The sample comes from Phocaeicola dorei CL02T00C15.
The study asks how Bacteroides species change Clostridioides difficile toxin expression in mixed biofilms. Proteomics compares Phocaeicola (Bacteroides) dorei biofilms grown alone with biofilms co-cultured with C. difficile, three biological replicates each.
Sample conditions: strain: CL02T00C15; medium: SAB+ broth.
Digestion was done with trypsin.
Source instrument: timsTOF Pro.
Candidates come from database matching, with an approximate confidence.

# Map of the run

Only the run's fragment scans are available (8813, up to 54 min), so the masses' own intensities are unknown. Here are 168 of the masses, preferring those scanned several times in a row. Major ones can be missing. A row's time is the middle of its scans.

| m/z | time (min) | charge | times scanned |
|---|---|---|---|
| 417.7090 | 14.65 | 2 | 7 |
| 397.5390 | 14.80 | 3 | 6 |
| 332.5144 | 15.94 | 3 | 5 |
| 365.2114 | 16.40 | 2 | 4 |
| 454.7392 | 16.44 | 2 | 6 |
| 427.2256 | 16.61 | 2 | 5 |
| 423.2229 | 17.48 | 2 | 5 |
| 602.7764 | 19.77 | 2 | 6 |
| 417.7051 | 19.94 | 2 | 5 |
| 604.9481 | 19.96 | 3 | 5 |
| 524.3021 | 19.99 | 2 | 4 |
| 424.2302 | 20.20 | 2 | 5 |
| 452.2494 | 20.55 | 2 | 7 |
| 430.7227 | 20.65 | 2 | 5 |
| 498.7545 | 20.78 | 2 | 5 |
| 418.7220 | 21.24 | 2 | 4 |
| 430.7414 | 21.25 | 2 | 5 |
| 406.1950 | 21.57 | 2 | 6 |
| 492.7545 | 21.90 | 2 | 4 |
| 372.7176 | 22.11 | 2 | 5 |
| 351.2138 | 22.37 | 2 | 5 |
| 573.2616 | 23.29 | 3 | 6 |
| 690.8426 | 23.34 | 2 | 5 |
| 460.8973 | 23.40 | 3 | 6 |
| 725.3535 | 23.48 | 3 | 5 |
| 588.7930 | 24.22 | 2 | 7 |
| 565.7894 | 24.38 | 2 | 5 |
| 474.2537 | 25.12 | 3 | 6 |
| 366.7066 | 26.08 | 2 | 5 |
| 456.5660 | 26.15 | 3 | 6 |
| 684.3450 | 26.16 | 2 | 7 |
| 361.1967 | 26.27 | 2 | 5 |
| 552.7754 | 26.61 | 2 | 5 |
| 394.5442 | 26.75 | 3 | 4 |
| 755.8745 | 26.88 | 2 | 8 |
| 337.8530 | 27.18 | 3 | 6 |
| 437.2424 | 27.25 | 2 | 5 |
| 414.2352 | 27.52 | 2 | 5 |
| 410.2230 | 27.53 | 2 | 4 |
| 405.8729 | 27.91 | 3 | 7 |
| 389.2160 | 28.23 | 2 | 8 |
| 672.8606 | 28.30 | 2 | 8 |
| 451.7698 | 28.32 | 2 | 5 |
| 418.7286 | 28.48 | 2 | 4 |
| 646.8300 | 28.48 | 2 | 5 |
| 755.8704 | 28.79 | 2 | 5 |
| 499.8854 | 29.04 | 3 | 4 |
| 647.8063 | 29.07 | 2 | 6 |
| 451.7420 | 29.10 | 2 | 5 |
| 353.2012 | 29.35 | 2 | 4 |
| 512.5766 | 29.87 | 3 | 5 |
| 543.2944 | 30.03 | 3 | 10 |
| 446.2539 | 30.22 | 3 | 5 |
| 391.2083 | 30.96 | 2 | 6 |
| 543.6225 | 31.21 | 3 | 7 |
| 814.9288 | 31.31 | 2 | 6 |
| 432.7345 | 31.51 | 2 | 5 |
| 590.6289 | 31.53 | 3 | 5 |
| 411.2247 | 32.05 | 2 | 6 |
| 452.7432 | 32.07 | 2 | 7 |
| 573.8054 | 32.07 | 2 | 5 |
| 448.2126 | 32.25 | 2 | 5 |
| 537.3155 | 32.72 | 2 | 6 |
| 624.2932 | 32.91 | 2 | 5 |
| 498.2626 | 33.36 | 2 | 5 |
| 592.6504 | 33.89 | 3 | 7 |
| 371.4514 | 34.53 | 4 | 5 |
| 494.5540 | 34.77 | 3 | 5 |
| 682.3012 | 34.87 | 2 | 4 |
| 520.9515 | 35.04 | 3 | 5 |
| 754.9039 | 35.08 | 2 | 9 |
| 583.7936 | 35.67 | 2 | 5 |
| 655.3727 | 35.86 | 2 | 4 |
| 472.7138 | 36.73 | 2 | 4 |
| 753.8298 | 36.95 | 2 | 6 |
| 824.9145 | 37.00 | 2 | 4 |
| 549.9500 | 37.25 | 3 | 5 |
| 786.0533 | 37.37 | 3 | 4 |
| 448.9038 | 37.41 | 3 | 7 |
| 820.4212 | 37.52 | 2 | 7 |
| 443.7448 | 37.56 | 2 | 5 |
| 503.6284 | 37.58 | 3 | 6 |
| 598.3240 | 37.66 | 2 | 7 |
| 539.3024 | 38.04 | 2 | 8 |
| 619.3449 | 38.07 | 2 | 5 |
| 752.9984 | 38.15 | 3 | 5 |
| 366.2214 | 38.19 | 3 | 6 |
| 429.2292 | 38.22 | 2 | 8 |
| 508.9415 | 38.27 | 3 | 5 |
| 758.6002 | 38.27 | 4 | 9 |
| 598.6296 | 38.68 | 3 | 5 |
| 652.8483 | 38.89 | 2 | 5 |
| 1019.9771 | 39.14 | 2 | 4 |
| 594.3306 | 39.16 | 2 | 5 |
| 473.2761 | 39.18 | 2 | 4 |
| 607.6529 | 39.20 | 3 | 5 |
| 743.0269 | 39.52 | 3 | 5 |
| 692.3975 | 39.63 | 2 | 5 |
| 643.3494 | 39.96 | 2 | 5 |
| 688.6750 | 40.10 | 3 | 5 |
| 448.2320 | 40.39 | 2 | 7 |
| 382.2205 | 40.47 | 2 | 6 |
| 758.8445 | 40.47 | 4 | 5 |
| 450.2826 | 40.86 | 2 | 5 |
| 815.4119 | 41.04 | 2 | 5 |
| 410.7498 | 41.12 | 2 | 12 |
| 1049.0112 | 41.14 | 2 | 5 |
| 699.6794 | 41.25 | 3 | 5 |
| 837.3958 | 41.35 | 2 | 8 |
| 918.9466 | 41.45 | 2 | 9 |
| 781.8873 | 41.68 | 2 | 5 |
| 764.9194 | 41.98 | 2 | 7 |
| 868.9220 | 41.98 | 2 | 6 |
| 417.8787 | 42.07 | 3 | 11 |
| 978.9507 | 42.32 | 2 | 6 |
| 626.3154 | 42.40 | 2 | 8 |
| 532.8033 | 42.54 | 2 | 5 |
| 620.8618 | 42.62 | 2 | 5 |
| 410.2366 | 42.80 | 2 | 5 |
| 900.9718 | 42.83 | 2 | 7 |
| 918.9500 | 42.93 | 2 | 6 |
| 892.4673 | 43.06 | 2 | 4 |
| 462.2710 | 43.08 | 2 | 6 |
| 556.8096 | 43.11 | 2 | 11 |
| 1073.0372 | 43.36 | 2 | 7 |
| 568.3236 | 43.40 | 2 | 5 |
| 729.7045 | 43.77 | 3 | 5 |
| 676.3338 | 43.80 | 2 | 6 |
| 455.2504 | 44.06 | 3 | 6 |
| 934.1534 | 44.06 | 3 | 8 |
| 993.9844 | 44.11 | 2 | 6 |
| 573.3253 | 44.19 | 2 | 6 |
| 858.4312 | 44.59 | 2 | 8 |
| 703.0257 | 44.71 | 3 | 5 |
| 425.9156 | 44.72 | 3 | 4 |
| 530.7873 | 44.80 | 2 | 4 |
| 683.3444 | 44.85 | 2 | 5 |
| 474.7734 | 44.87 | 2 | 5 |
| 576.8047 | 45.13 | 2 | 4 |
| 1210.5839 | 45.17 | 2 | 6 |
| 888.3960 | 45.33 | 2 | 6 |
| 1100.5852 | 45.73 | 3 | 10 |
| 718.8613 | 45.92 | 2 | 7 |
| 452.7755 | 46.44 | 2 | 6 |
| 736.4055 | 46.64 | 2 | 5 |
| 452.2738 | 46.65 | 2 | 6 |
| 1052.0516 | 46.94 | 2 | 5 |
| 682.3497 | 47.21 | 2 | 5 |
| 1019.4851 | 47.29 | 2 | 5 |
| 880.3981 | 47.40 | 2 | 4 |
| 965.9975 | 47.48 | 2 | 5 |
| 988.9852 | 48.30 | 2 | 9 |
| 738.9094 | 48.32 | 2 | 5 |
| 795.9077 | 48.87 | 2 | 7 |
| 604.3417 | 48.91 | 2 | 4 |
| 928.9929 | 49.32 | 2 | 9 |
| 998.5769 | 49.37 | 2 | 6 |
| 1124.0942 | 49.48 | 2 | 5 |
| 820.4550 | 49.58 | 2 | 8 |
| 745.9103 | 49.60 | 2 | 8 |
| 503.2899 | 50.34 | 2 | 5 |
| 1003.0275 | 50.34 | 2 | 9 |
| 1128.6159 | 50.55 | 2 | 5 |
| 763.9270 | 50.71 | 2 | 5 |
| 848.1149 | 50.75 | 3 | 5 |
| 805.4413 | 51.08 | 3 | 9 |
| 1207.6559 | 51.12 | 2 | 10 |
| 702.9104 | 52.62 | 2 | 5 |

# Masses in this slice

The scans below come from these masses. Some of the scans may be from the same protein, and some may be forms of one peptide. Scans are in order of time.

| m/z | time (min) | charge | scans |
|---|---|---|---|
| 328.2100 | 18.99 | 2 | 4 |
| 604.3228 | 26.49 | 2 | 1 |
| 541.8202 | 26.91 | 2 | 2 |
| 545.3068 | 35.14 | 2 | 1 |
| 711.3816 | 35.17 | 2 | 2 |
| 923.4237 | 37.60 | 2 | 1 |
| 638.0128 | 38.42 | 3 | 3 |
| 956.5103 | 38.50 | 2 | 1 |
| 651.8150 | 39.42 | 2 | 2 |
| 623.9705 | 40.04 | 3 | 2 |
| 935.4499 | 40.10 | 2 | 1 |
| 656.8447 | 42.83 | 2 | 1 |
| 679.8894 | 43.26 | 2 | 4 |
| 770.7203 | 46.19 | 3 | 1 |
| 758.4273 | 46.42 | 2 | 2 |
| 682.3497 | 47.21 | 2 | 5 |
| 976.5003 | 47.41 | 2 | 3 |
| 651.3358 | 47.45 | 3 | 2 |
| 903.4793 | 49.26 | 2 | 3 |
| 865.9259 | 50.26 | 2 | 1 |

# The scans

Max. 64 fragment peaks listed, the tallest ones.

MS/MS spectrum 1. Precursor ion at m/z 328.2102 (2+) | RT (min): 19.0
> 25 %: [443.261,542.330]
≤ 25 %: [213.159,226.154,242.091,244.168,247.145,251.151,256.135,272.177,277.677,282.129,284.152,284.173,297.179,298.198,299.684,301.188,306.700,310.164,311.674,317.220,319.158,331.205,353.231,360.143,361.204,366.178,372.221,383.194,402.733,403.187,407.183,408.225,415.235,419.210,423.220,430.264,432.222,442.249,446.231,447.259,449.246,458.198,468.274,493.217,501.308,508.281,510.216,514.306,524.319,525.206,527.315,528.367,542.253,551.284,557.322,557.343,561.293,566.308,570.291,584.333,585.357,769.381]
Peak assignments:
* 542.330 = y6
* 443.261 = y5
* 372.221 = y4
* 301.188 = y3
* 244.168 = y2
* 213.159 = b2
* 226.154 = y2-H2O
Match: LVAAGPK (high, 99%)
From: Phosphoenolpyruvate carboxykinase (ATP) (pckA, A0A5C6KYV7)

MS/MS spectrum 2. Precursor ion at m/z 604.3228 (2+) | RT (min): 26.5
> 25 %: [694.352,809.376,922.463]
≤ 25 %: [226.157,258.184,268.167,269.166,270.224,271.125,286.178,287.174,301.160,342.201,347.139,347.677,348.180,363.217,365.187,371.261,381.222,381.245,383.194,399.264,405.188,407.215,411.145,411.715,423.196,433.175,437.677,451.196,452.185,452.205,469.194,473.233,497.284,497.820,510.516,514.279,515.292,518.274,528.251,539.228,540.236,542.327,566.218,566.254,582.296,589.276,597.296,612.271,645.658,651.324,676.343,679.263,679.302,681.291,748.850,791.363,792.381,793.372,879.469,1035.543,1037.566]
Peak assignments:
* 694.352 = y6
* 809.376 = y7
* 922.463 = y8
* 268.167 = b3-H2O
* 286.178 = b3
* 597.296 = y5
* 381.222 = y3
* 405.188 = y7++
* 1035.543 = y9
* 676.343 = y6-H2O
* 518.274 = y9++
* 399.264 = b4
* 514.279 = b5
* 347.677 = y6++
* 791.363 = y7-H2O
* 371.261 = a4
* 381.245 = b4-H2O
* 342.201 = internal-IID
* 258.184 = a3
Match: ATIIDPTDHPK (high, 99%)
From: Phosphate acetyltransferase (pta, A0AAP2H308)

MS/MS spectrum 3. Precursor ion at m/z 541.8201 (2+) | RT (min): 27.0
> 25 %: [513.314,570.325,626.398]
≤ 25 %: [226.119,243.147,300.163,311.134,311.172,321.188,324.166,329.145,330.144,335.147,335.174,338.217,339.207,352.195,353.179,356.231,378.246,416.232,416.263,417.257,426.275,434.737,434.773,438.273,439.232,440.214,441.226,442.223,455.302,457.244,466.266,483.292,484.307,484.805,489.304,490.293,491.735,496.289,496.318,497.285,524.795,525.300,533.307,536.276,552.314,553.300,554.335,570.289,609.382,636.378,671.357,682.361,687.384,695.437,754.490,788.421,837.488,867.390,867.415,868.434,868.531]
Peak assignments:
* 513.314 = y5
* 626.398 = y6
* 570.325 = b5
* 754.490 = y7
* 868.531 = y8
* 533.307 = prec-NH3++
* 553.300 = b5-NH3
* 434.773 = y8++
* 552.314 = b5-H2O
* 457.244 = b4
* 329.145 = b3
* 440.214 = b4-NH3
* 496.289 = y5-NH3
* 356.231 = internal-NKL
* 243.147 = internal-NK
* 439.232 = b4-H2O
* 484.307 = y9++
* 416.263 = y4
* 300.163 = y3-NH3
* 311.134 = b3-H2O
* 609.382 = y6-NH3
* 837.488 = b8
Match: DVNKLPVAAR (high, 99%)
From: PepSY-like domain-containing protein (DWW04_04355, A0A076IPP3)

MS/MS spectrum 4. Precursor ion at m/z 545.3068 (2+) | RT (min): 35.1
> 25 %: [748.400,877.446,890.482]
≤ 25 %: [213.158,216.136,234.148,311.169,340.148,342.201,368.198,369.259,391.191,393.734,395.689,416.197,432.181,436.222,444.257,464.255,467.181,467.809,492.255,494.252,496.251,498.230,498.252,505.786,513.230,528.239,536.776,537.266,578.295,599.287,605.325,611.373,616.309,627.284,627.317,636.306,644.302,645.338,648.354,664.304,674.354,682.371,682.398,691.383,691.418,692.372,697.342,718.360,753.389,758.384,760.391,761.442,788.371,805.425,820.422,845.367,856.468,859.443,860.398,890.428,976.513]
Peak assignments:
* 877.446 = y8
* 748.400 = y7
* 578.295 = y5
* 691.383 = y6
* 859.443 = y8-H2O
* 976.513 = y9
* 416.197 = internal-GINM
* 234.148 = y2
* 464.255 = y4
* 216.136 = y2-H2O
* 674.354 = y6-NH3
* 213.158 = b2
* 342.201 = b3
* 856.468 = b8
Match: LVEGINMVSK (high, 99%)
From: Large ribosomal subunit protein uL24 (rplX, A0A5C6KQQ3)

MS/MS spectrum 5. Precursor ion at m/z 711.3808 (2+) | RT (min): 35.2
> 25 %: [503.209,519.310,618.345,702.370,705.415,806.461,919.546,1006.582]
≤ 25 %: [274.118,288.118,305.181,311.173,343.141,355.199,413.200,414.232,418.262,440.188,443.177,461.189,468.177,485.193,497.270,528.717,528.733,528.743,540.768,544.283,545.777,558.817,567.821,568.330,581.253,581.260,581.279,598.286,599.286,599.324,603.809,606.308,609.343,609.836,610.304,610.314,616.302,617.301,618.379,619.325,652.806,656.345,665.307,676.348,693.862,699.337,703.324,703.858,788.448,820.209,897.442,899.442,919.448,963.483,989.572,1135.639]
Peak assignments:
* 806.461 = y8
* 705.415 = y7
* 702.370 = prec-H2O++
* 1006.582 = y10
* 519.310 = y5
* 618.345 = y12++
* 919.546 = y9
* 503.209 = b5
* 609.836 = y12-NH3++
* 618.379 = y6
* 609.343 = y12-H2O++
* 567.821 = y11++
* 558.817 = y11-H2O++
* 485.193 = b5-H2O
* 598.286 = b6-H2O
* 699.337 = b7-H2O
* 288.118 = b3
* 305.181 = y3
* 418.262 = y4
* 616.302 = b6
* 788.448 = y8-H2O
Match: GETQSLTSVTLGTK (high, 99%)
From: Polyribonucleotide nucleotidyltransferase (pnp, A0AA37KL73)

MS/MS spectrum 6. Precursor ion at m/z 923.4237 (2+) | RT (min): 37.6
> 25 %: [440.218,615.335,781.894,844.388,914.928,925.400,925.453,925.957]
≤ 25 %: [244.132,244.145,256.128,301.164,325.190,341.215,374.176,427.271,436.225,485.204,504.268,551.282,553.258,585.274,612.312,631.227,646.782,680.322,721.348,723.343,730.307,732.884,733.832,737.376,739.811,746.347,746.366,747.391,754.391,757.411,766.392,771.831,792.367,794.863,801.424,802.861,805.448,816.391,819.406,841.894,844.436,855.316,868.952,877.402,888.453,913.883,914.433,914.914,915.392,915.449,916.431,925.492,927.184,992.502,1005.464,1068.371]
Peak assignments:
* 844.388 = y14++
* 615.335 = y5
* 914.928 = prec-H2O++ 13C
* 914.914 = prec-NH3++
* 746.366 = y6
* 914.433 = prec-H2O++
* 730.307 = y12-H2O++
* 1005.464 = y8
* 877.402 = y7
* 256.128 = b3
Match: GTPINDDQQMMPEEIK (fairly high, 90%)
From: Do family serine endopeptidase (QNN11_11035, A0AA95KYA0)

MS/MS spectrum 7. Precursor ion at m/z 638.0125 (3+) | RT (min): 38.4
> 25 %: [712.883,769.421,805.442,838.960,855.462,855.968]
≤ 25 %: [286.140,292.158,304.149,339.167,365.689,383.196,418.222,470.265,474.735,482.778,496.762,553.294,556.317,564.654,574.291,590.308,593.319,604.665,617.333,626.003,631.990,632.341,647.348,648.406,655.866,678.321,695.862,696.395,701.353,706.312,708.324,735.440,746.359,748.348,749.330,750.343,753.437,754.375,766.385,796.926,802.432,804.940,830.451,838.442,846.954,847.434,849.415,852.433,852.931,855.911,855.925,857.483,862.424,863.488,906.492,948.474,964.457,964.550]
Peak assignments:
* 855.968 = y15++ 13C
* 855.462 = y15++
* 769.421 = y13++
* 712.883 = y12++
* 964.550 = y8
* 846.954 = y15-NH3++
* 648.406 = y5
* 735.440 = y6
* 655.866 = y11++
* 632.341 = prec-NH3+++
* 948.474 = b9
* 286.140 = b3-H2O
* 556.317 = y9++
* 863.488 = y7
* 804.940 = y14++
* 647.348 = y11-NH3++
* 304.149 = b3
* 470.265 = b5-H2O
* 482.778 = y8++
Match: TTTAINQAFTQSPYLKK (high, 99%)
From: DUF4136 domain-containing protein (GKD17_04660, A0A858XJM5)

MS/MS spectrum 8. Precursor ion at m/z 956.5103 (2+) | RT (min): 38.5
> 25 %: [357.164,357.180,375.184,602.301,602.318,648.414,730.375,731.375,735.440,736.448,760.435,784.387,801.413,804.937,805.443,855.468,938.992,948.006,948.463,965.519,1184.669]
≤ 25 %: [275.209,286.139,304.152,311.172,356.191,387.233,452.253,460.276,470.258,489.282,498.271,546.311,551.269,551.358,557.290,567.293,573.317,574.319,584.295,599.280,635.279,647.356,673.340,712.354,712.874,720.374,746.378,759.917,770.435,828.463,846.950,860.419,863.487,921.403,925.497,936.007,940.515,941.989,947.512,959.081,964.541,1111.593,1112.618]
Same neutral mass as scan 7, in a different charge state and at about the same time. The peaks in common include that scan's b9, y5, y6, y7, y8, y12++, y14++ and y15++.
Peak assignments:
* 648.414 = y5
* 375.184 = b4
* 855.468 = y15++
* 948.006 = prec-NH3++
* 801.413 = b8
* 735.440 = y6
* 602.318 = b6
* 948.463 = b9
* 805.443 = y14++ 13C
* 357.180 = b4-H2O
* 804.937 = y14++
* 784.387 = b8-NH3
* 730.375 = b7
* 947.512 = prec-H2O++
* 275.209 = y2
* 712.874 = y12++
* 712.354 = b7-H2O
* 964.541 = y8
* 304.152 = b3
* 551.358 = y4
* 470.258 = b5-H2O
* 846.950 = y15-NH3++
* 356.191 = internal-INQ
* 647.356 = y11-NH3++
* 863.487 = y7
* 1111.593 = y9
* 286.139 = b3-H2O
* 574.319 = a6
* 584.295 = b6-H2O
Match: TTTAINQAFTQSPYLKK (high, 99%)
From: DUF4136 domain-containing protein (GKD17_04660, A0A858XJM5)

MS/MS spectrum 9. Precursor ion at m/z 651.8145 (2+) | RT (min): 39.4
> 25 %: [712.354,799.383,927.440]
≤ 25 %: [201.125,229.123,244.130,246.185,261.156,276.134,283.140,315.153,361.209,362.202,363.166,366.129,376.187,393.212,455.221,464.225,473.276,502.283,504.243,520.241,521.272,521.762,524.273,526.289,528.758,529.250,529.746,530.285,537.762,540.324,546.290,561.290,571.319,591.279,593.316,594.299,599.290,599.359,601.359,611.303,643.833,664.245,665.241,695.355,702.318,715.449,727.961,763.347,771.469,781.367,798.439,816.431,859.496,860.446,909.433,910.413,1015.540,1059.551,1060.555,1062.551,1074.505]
Peak assignments:
* 799.383 = y7
* 712.354 = y6
* 927.440 = y8
* 611.303 = y5
* 910.413 = y8-NH3
* 537.762 = y9++
* 529.746 = y9-NH3++ 13C
* 529.250 = y9-NH3++
* 1074.505 = y9
* 528.758 = y9-H2O++
* 524.273 = y4
* 376.187 = b3
* 276.134 = internal-FQ
* 455.221 = y8-H2O++
* 591.279 = b5
* 246.185 = y2
* 504.243 = b4
* 201.125 = a2
* 366.129 = internal-SYD
* 229.123 = b2
* 781.367 = y7-H2O
* 594.299 = y10++
* 909.433 = y8-H2O
* 361.209 = y3
* 464.225 = y8++
* 363.166 = internal-FQS
Match: DLFQSTSYDVK (high, 99%)
From: PepSY-like domain-containing protein (DWW04_04355, A0A076IPP3)

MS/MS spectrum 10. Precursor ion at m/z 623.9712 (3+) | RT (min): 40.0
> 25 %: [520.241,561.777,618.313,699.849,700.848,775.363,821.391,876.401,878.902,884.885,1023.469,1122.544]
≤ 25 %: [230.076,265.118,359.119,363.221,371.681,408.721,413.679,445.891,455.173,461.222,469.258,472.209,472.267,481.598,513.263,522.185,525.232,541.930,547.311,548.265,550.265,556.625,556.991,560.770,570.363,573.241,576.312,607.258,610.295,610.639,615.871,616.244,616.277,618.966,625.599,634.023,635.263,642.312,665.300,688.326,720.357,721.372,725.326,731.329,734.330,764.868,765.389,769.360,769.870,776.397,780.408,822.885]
Peak assignments:
* 618.313 = y11++
* 878.902 = y15++
* 821.391 = y14++
* 775.363 = y7
* 1023.469 = y9
* 876.401 = y8
* 561.777 = y10++
* 699.849 = y12++
* 1122.544 = y10
* 520.241 = internal-NEYL
* 635.263 = b5
* 472.209 = b4
* 688.326 = y6
* 455.173 = b4-NH3
* 359.119 = internal-DNE
* 731.329 = b6-NH3
* 522.185 = internal-DNEY
* 230.076 = internal-DN
Match: LDNEYLVFTSHDTSTK (high, 99%)
From: DUF4136 domain-containing protein (GKD17_04660, A0A858XJM5)

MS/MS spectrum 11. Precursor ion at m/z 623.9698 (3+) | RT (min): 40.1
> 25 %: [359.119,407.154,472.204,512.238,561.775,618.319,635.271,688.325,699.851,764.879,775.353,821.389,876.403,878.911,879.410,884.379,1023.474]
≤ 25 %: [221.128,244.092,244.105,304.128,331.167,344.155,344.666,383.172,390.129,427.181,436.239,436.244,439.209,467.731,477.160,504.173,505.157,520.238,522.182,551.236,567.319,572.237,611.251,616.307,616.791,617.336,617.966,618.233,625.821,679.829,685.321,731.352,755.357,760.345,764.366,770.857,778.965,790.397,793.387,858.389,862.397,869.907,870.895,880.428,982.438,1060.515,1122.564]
Same precursor as scan 10 and at about the same time. Recurring here: that scan's y8, y9, y10, y10++, y11++, y12++, y14++ and y15++.
Peak assignments:
* 699.851 = y12++
* 618.319 = y11++
* 879.410 = y15++ 13C
* 561.775 = y10++
* 821.389 = y14++
* 876.403 = y8
* 407.154 = internal-NEY
* 878.911 = y15++
* 1023.474 = y9
* 688.325 = y6
* 775.353 = y7
* 472.204 = b4
* 512.238 = y9++
* 359.119 = internal-DNE
* 635.271 = b5
* 344.666 = y6++
* 520.238 = internal-NEYL
* 764.366 = y13++
* 522.182 = internal-DNEY
* 617.966 = prec-H2O+++
* 858.389 = y8-H2O
* 436.239 = y4
* 244.092 = internal-NE
* 755.357 = y13-H2O++
* 618.233 = b5-NH3
* 1122.564 = y10
* 869.907 = y15-H2O++
* 862.397 = b15++
Match: LDNEYLVFTSHDTSTK (high, 99%)
From: DUF4136 domain-containing protein (GKD17_04660, A0A858XJM5)

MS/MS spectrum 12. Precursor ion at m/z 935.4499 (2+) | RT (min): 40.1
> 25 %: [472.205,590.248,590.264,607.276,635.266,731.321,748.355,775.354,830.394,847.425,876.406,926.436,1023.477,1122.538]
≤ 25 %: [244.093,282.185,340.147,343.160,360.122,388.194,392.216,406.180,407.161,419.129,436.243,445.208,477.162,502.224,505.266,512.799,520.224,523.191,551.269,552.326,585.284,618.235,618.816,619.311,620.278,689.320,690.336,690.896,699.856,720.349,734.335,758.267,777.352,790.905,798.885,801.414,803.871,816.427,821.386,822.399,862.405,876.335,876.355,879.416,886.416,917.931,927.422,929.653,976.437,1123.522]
Same neutral mass as scan 11, in a different charge state and at about the same time. Shared peaks include that scan's b5, b15++, y4, y7, y8, y9, y12++ and y14++.
Peak assignments:
* 1023.477 = y9
* 635.266 = b5
* 775.354 = y7
* 1122.538 = y10
* 748.355 = b6
* 472.205 = b4
* 847.425 = b7
* 876.406 = y8
* 926.436 = prec-H2O++
* 731.321 = b6-NH3
* 607.276 = a5
* 830.394 = b7-NH3
* 699.856 = y12++
* 821.386 = y14++
* 436.243 = y4
* 505.266 = internal-EYLV
* 343.160 = b3
* 618.235 = b5-NH3
* 551.269 = y5
* 862.405 = b15++
* 244.093 = internal-NE
Match: LDNEYLVFTSHDTSTK (high, 99%)
From: DUF4136 domain-containing protein (GKD17_04660, A0A858XJM5)

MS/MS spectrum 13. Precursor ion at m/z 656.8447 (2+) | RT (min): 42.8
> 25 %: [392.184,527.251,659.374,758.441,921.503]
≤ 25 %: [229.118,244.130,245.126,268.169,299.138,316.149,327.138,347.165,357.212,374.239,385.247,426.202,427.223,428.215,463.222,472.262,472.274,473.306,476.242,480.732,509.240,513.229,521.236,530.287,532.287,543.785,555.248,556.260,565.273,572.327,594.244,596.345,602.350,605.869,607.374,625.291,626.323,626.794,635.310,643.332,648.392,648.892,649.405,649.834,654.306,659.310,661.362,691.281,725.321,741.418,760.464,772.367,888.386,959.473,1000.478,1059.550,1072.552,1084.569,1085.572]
Peak assignments:
* 659.374 = y6
* 758.441 = y7
* 921.503 = y8
* 392.184 = b3
* 527.251 = a4
* 244.130 = y2-NH3
* 229.118 = b2
* 1085.572 = y9 13C
* 374.239 = y3
* 1084.569 = y9
* 654.306 = b5
* 555.248 = b4
* 602.350 = y5
* 473.306 = y4
* 626.323 = a5
* 426.202 = internal-YYV
* 741.418 = y7-NH3
* 357.212 = y3-NH3
Match: LDYYVGEVLNK (high, 99%)
From: Arylsulfatase (CE91St7_13620, A0A076IKU6)
Likely interfering peptide: LAQDIFEYTGR (2+), giving b4 428.215, y5 625.291, y6 772.367, y8 1000.478

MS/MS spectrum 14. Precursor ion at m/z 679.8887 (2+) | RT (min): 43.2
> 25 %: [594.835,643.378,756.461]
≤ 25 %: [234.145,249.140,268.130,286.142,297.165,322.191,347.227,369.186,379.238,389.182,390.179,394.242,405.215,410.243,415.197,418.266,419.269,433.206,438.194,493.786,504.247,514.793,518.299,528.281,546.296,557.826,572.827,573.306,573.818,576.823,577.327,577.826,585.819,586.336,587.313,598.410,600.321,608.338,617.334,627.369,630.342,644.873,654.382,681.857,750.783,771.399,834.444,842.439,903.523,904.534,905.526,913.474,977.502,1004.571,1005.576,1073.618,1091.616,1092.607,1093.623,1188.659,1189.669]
Peak assignments:
* 643.378 = y6
* 594.835 = y11++
* 756.461 = y7
* 433.206 = internal-PSTF
* 410.243 = internal-IPQA
* 268.130 = internal-PST-H2O
* 1091.616 = y10
* 903.523 = y8
* 1005.576 = y9 13C
* 1004.571 = y9
* 493.786 = y9-H2O++
* 1189.669 = y11 13C
* 286.142 = internal-PST
* 1188.659 = y11
* 322.191 = y6++
* 234.145 = y2
* 347.227 = y3
* 585.819 = y11-H2O++
* 418.266 = y4
Match: AVPSTFIPQAISK (high, 99%)
From: PepSY-like domain-containing protein (DWW04_04355, A0A076IPP3)

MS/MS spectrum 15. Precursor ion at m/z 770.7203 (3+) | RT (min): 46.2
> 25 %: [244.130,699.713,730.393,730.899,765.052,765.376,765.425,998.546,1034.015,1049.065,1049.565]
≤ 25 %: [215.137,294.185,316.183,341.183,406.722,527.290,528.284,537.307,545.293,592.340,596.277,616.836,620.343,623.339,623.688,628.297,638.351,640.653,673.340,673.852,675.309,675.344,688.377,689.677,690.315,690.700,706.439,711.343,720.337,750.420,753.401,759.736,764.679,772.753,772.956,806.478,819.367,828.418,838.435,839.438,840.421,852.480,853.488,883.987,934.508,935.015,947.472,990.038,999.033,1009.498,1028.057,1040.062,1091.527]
Peak assignments:
* 765.052 = prec-NH3+++
* 1034.015 = y17++
* 244.130 = b2
* 596.277 = b9++
* 839.438 = y14++
* 592.340 = y5
* 689.677 = y17+++
* 1091.527 = y18++
* 806.478 = y7
* 947.472 = b7
* 294.185 = y2
* 673.340 = y12-H2O++
* 341.183 = b3
* 819.367 = b6
Match: KDPEYWKDENAQTIINAFK (high, 99%)
From: DUF4136 domain-containing protein (GKD17_04660, A0A858XJM5)

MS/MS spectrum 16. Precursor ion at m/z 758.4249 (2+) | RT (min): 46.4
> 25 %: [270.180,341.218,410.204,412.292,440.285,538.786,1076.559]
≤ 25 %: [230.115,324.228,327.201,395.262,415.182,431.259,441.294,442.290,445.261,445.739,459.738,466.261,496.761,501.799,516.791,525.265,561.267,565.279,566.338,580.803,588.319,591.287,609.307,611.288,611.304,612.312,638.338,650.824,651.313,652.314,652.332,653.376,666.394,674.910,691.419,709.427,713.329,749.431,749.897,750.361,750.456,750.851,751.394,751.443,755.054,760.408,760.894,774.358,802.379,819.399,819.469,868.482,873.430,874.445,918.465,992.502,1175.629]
Peak assignments:
* 1076.559 = y10
* 341.218 = b4
* 270.180 = b3
* 440.285 = b5
* 412.292 = a5
* 538.786 = y10++
* 751.394 = y7
* 588.319 = y11++
* 1175.629 = y11
* 466.261 = y4
* 415.182 = internal-EVGE
* 611.304 = internal-PEVGEV
Match: GIVAVPEVGEVYVGK (fairly high, 90%)
From: Polyribonucleotide nucleotidyltransferase (pnp, A0AA37KL73)

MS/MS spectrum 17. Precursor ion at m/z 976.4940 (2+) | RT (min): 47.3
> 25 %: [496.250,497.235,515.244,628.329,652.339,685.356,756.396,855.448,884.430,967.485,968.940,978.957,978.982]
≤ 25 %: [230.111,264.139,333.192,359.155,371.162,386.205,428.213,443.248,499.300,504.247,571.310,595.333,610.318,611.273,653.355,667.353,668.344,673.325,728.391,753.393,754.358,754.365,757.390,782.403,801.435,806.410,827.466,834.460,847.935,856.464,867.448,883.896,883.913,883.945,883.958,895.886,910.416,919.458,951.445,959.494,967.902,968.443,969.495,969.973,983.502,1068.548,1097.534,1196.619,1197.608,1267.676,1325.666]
Peak assignments:
* 628.329 = b6
* 652.339 = y6
* 855.448 = b9
* 884.430 = y8
* 967.485 = prec-H2O++
* 685.356 = b7
* 497.235 = b5-H2O
* 515.244 = b5
* 496.250 = y4
* 756.396 = b8
* 753.393 = y7
* 1097.534 = y10
* 610.318 = b6-H2O
* 1068.548 = b11
* 969.495 = b10
* 983.502 = y9
* 443.248 = internal-VTEL
* 386.205 = b4
* 728.391 = a8
* 827.466 = a9
* 883.958 = y17++
* 333.192 = y3
* 1196.619 = y11
* 667.353 = b7-H2O
Match: GQVTELGAVNVMTGVYTGR (fairly high, 90%)
From: Phosphoenolpyruvate carboxykinase (ATP) (pckA, A0A5C6KYV7)

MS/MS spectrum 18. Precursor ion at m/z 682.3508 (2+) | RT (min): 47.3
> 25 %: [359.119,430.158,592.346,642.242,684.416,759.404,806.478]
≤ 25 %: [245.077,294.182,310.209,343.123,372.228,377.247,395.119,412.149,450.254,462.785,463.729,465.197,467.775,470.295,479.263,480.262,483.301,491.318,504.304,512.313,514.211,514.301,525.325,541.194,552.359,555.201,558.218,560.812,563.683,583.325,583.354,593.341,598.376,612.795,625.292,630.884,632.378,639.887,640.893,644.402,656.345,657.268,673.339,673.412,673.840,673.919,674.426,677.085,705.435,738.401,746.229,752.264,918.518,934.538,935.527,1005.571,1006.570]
Compared with scan 15, the neutral mass is about 946.45 Da lighter. Shared peaks include that scan's y2, y5 and y7.
Peak assignments:
* 806.478 = y7
* 592.346 = y5
* 359.119 = b3
* 430.158 = b4
* 642.242 = b6-NH3
* 705.435 = y6
* 673.840 = prec-NH3++
* 934.538 = y8
* 673.339 = prec-H2O++
* 1006.570 = y9 13C
* 1005.571 = y9
* 479.263 = y4
* 294.182 = y2
* 245.077 = b2
* 541.194 = b5-NH3
* 412.149 = b4-H2O
* 558.218 = b5
* 467.775 = y8++
Match: DENAQTIINAFK (high, 99%)
From: DUF4136 domain-containing protein (GKD17_04660, A0A858XJM5)

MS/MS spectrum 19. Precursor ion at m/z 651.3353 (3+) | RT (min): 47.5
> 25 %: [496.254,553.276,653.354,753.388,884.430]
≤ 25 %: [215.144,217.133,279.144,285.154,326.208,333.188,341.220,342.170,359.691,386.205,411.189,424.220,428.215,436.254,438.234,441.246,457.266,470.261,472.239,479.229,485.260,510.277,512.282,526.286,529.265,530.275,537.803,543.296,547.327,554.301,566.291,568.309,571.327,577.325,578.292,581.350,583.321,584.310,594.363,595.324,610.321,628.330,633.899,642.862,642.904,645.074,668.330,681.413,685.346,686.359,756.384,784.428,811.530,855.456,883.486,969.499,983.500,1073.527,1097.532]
The same neutral mass as scan 17, at another charge and at about the same time. Recurring here: that scan's b9, b10, y3, y4, y7, y8, y9 and y10.
Peak assignments:
* 753.388 = y7
* 884.430 = y8
* 496.254 = y4
* 756.384 = b8
* 628.330 = b6
* 333.188 = y3
* 610.321 = b6-H2O
* 969.499 = b10
* 983.500 = y9
* 1097.532 = y10
* 285.154 = b3
* 855.456 = b9
* 595.324 = y5
* 685.346 = b7
* 668.330 = b7-NH3
* 386.205 = b4
* 341.220 = internal-LGAV
* 578.292 = y5-NH3
* 479.229 = y4-NH3
Match: GQVTELGAVNVMTGVYTGR (high, 99%)
From: Phosphoenolpyruvate carboxykinase (ATP) (pckA, A0A5C6KYV7)

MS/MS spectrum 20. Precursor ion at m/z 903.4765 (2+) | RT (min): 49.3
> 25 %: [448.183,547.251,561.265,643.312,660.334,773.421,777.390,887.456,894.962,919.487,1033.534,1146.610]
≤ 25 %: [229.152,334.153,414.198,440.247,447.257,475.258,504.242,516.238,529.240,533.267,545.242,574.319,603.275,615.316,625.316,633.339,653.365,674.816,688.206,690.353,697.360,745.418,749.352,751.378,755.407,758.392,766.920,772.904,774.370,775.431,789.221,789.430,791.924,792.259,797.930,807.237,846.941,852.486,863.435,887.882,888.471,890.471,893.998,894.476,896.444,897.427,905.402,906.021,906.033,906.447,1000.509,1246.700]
Peak assignments:
* 660.334 = b6
* 919.487 = y8
* 1033.534 = y9
* 561.265 = b5
* 1146.610 = y10
* 773.421 = b7
* 887.456 = b8
* 448.183 = internal-DGQF
* 894.962 = prec-NH3++
* 643.312 = b6-NH3
* 574.319 = y5
* 414.198 = b4
* 789.430 = y14++
* 846.941 = y15++
* 894.476 = prec-H2O++
* 755.407 = b7-H2O
* 603.275 = internal-PTFEQ
Match: IDGQFVINPTFEQLGK (high, 99%)
From: Polyribonucleotide nucleotidyltransferase (pnp, A0AA37KL73)

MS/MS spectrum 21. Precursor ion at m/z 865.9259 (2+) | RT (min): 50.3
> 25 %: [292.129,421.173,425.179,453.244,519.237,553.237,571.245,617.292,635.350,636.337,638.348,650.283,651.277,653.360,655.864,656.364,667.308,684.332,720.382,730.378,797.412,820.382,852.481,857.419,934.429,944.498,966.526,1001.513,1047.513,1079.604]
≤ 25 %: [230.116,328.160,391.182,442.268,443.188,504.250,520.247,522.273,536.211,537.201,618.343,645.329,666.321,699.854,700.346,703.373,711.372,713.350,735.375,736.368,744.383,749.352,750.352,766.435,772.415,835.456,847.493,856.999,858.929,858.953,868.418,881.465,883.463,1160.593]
Peak assignments:
* 650.283 = y5
* 934.429 = y8
* 571.245 = b5
* 857.419 = prec-NH3++
* 684.332 = b6
* 820.382 = y7
* 1047.513 = y9
* 667.308 = b6-NH3
* 553.237 = b5-H2O
* 519.237 = y4
* 425.179 = b4-H2O
* 797.412 = b7
* 666.321 = b6-H2O
* 749.352 = y6
* 443.188 = b4
* 391.182 = y3
* 699.854 = y12-H2O++
* 1160.593 = y10
* 328.160 = internal-AQQ
* 735.375 = y13-H2O++
* 700.346 = y12-NH3++
* 744.383 = y13++
Match: ENAQQLLNAVMQDEK (high, 99%)
From: Tetratricopeptide repeat protein (CE91St7_37000, A0AA37KK30)

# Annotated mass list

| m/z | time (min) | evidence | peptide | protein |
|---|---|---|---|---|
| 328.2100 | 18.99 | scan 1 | LVAAGPK | pckA |
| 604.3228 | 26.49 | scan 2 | ATIIDPTDHPK | pta |
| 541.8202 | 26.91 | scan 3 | DVNKLPVAAR | PepSY-like domain-containing protein (A0A076IPP3) |
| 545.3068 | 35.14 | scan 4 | LVEGINMVSK | rplX |
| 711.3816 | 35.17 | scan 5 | GETQSLTSVTLGTK | pnp |
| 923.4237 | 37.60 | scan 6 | GTPINDDQQMMPEEIK | Do family serine endopeptidase (A0AA95KYA0) |
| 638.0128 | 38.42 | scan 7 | TTTAINQAFTQSPYLKK | DUF4136 domain-containing protein (A0A858XJM5) |
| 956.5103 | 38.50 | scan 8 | TTTAINQAFTQSPYLKK | DUF4136 domain-containing protein (A0A858XJM5) |
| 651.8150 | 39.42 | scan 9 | DLFQSTSYDVK | PepSY-like domain-containing protein (A0A076IPP3) |
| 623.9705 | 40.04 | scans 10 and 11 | LDNEYLVFTSHDTSTK | DUF4136 domain-containing protein (A0A858XJM5) |
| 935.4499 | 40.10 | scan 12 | LDNEYLVFTSHDTSTK | DUF4136 domain-containing protein (A0A858XJM5) |
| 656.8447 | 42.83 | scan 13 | LDYYVGEVLNK | Arylsulfatase (A0A076IKU6) |
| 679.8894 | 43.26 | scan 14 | AVPSTFIPQAISK | PepSY-like domain-containing protein (A0A076IPP3) |
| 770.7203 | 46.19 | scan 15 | KDPEYWKDENAQTIINAFK | DUF4136 domain-containing protein (A0A858XJM5) |
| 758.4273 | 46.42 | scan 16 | GIVAVPEVGEVYVGK | pnp |
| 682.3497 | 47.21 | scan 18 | DENAQTIINAFK | DUF4136 domain-containing protein (A0A858XJM5) |
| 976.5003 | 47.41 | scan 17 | GQVTELGAVNVMTGVYTGR | pckA |
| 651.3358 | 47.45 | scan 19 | GQVTELGAVNVMTGVYTGR | pckA |
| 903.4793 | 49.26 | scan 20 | IDGQFVINPTFEQLGK | pnp |
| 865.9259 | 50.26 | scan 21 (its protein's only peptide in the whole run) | ENAQQLLNAVMQDEK | Tetratricopeptide repeat protein (A0AA37KK30) (rests on one peptide) |

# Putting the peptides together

- Scans 1, 17 and 19: 2 peptides of Phosphoenolpyruvate carboxykinase (ATP) (pckA, A0A5C6KYV7). These scans cover residues 41-59 and 528-534 of its 535 residues.
- Scans 3, 9 and 14: 3 peptides of PepSY-like domain-containing protein (DWW04_04355, A0A076IPP3). These scans cover residues 27-36, 56-66 and 90-102 of its 146 residues.
- Scans 5, 16 and 20: 3 peptides of Polyribonucleotide nucleotidyltransferase (pnp, A0AA37KL73). These scans cover residues 175-190, 367-380 and 638-652 of its 728 residues.
- Scans 7, 8, 10, 11, 12, 15 and 18: 4 peptides of DUF4136 domain-containing protein (GKD17_04660, A0A858XJM5). These scans cover residues 26-41, 61-79 and 196-212 of its 212 residues.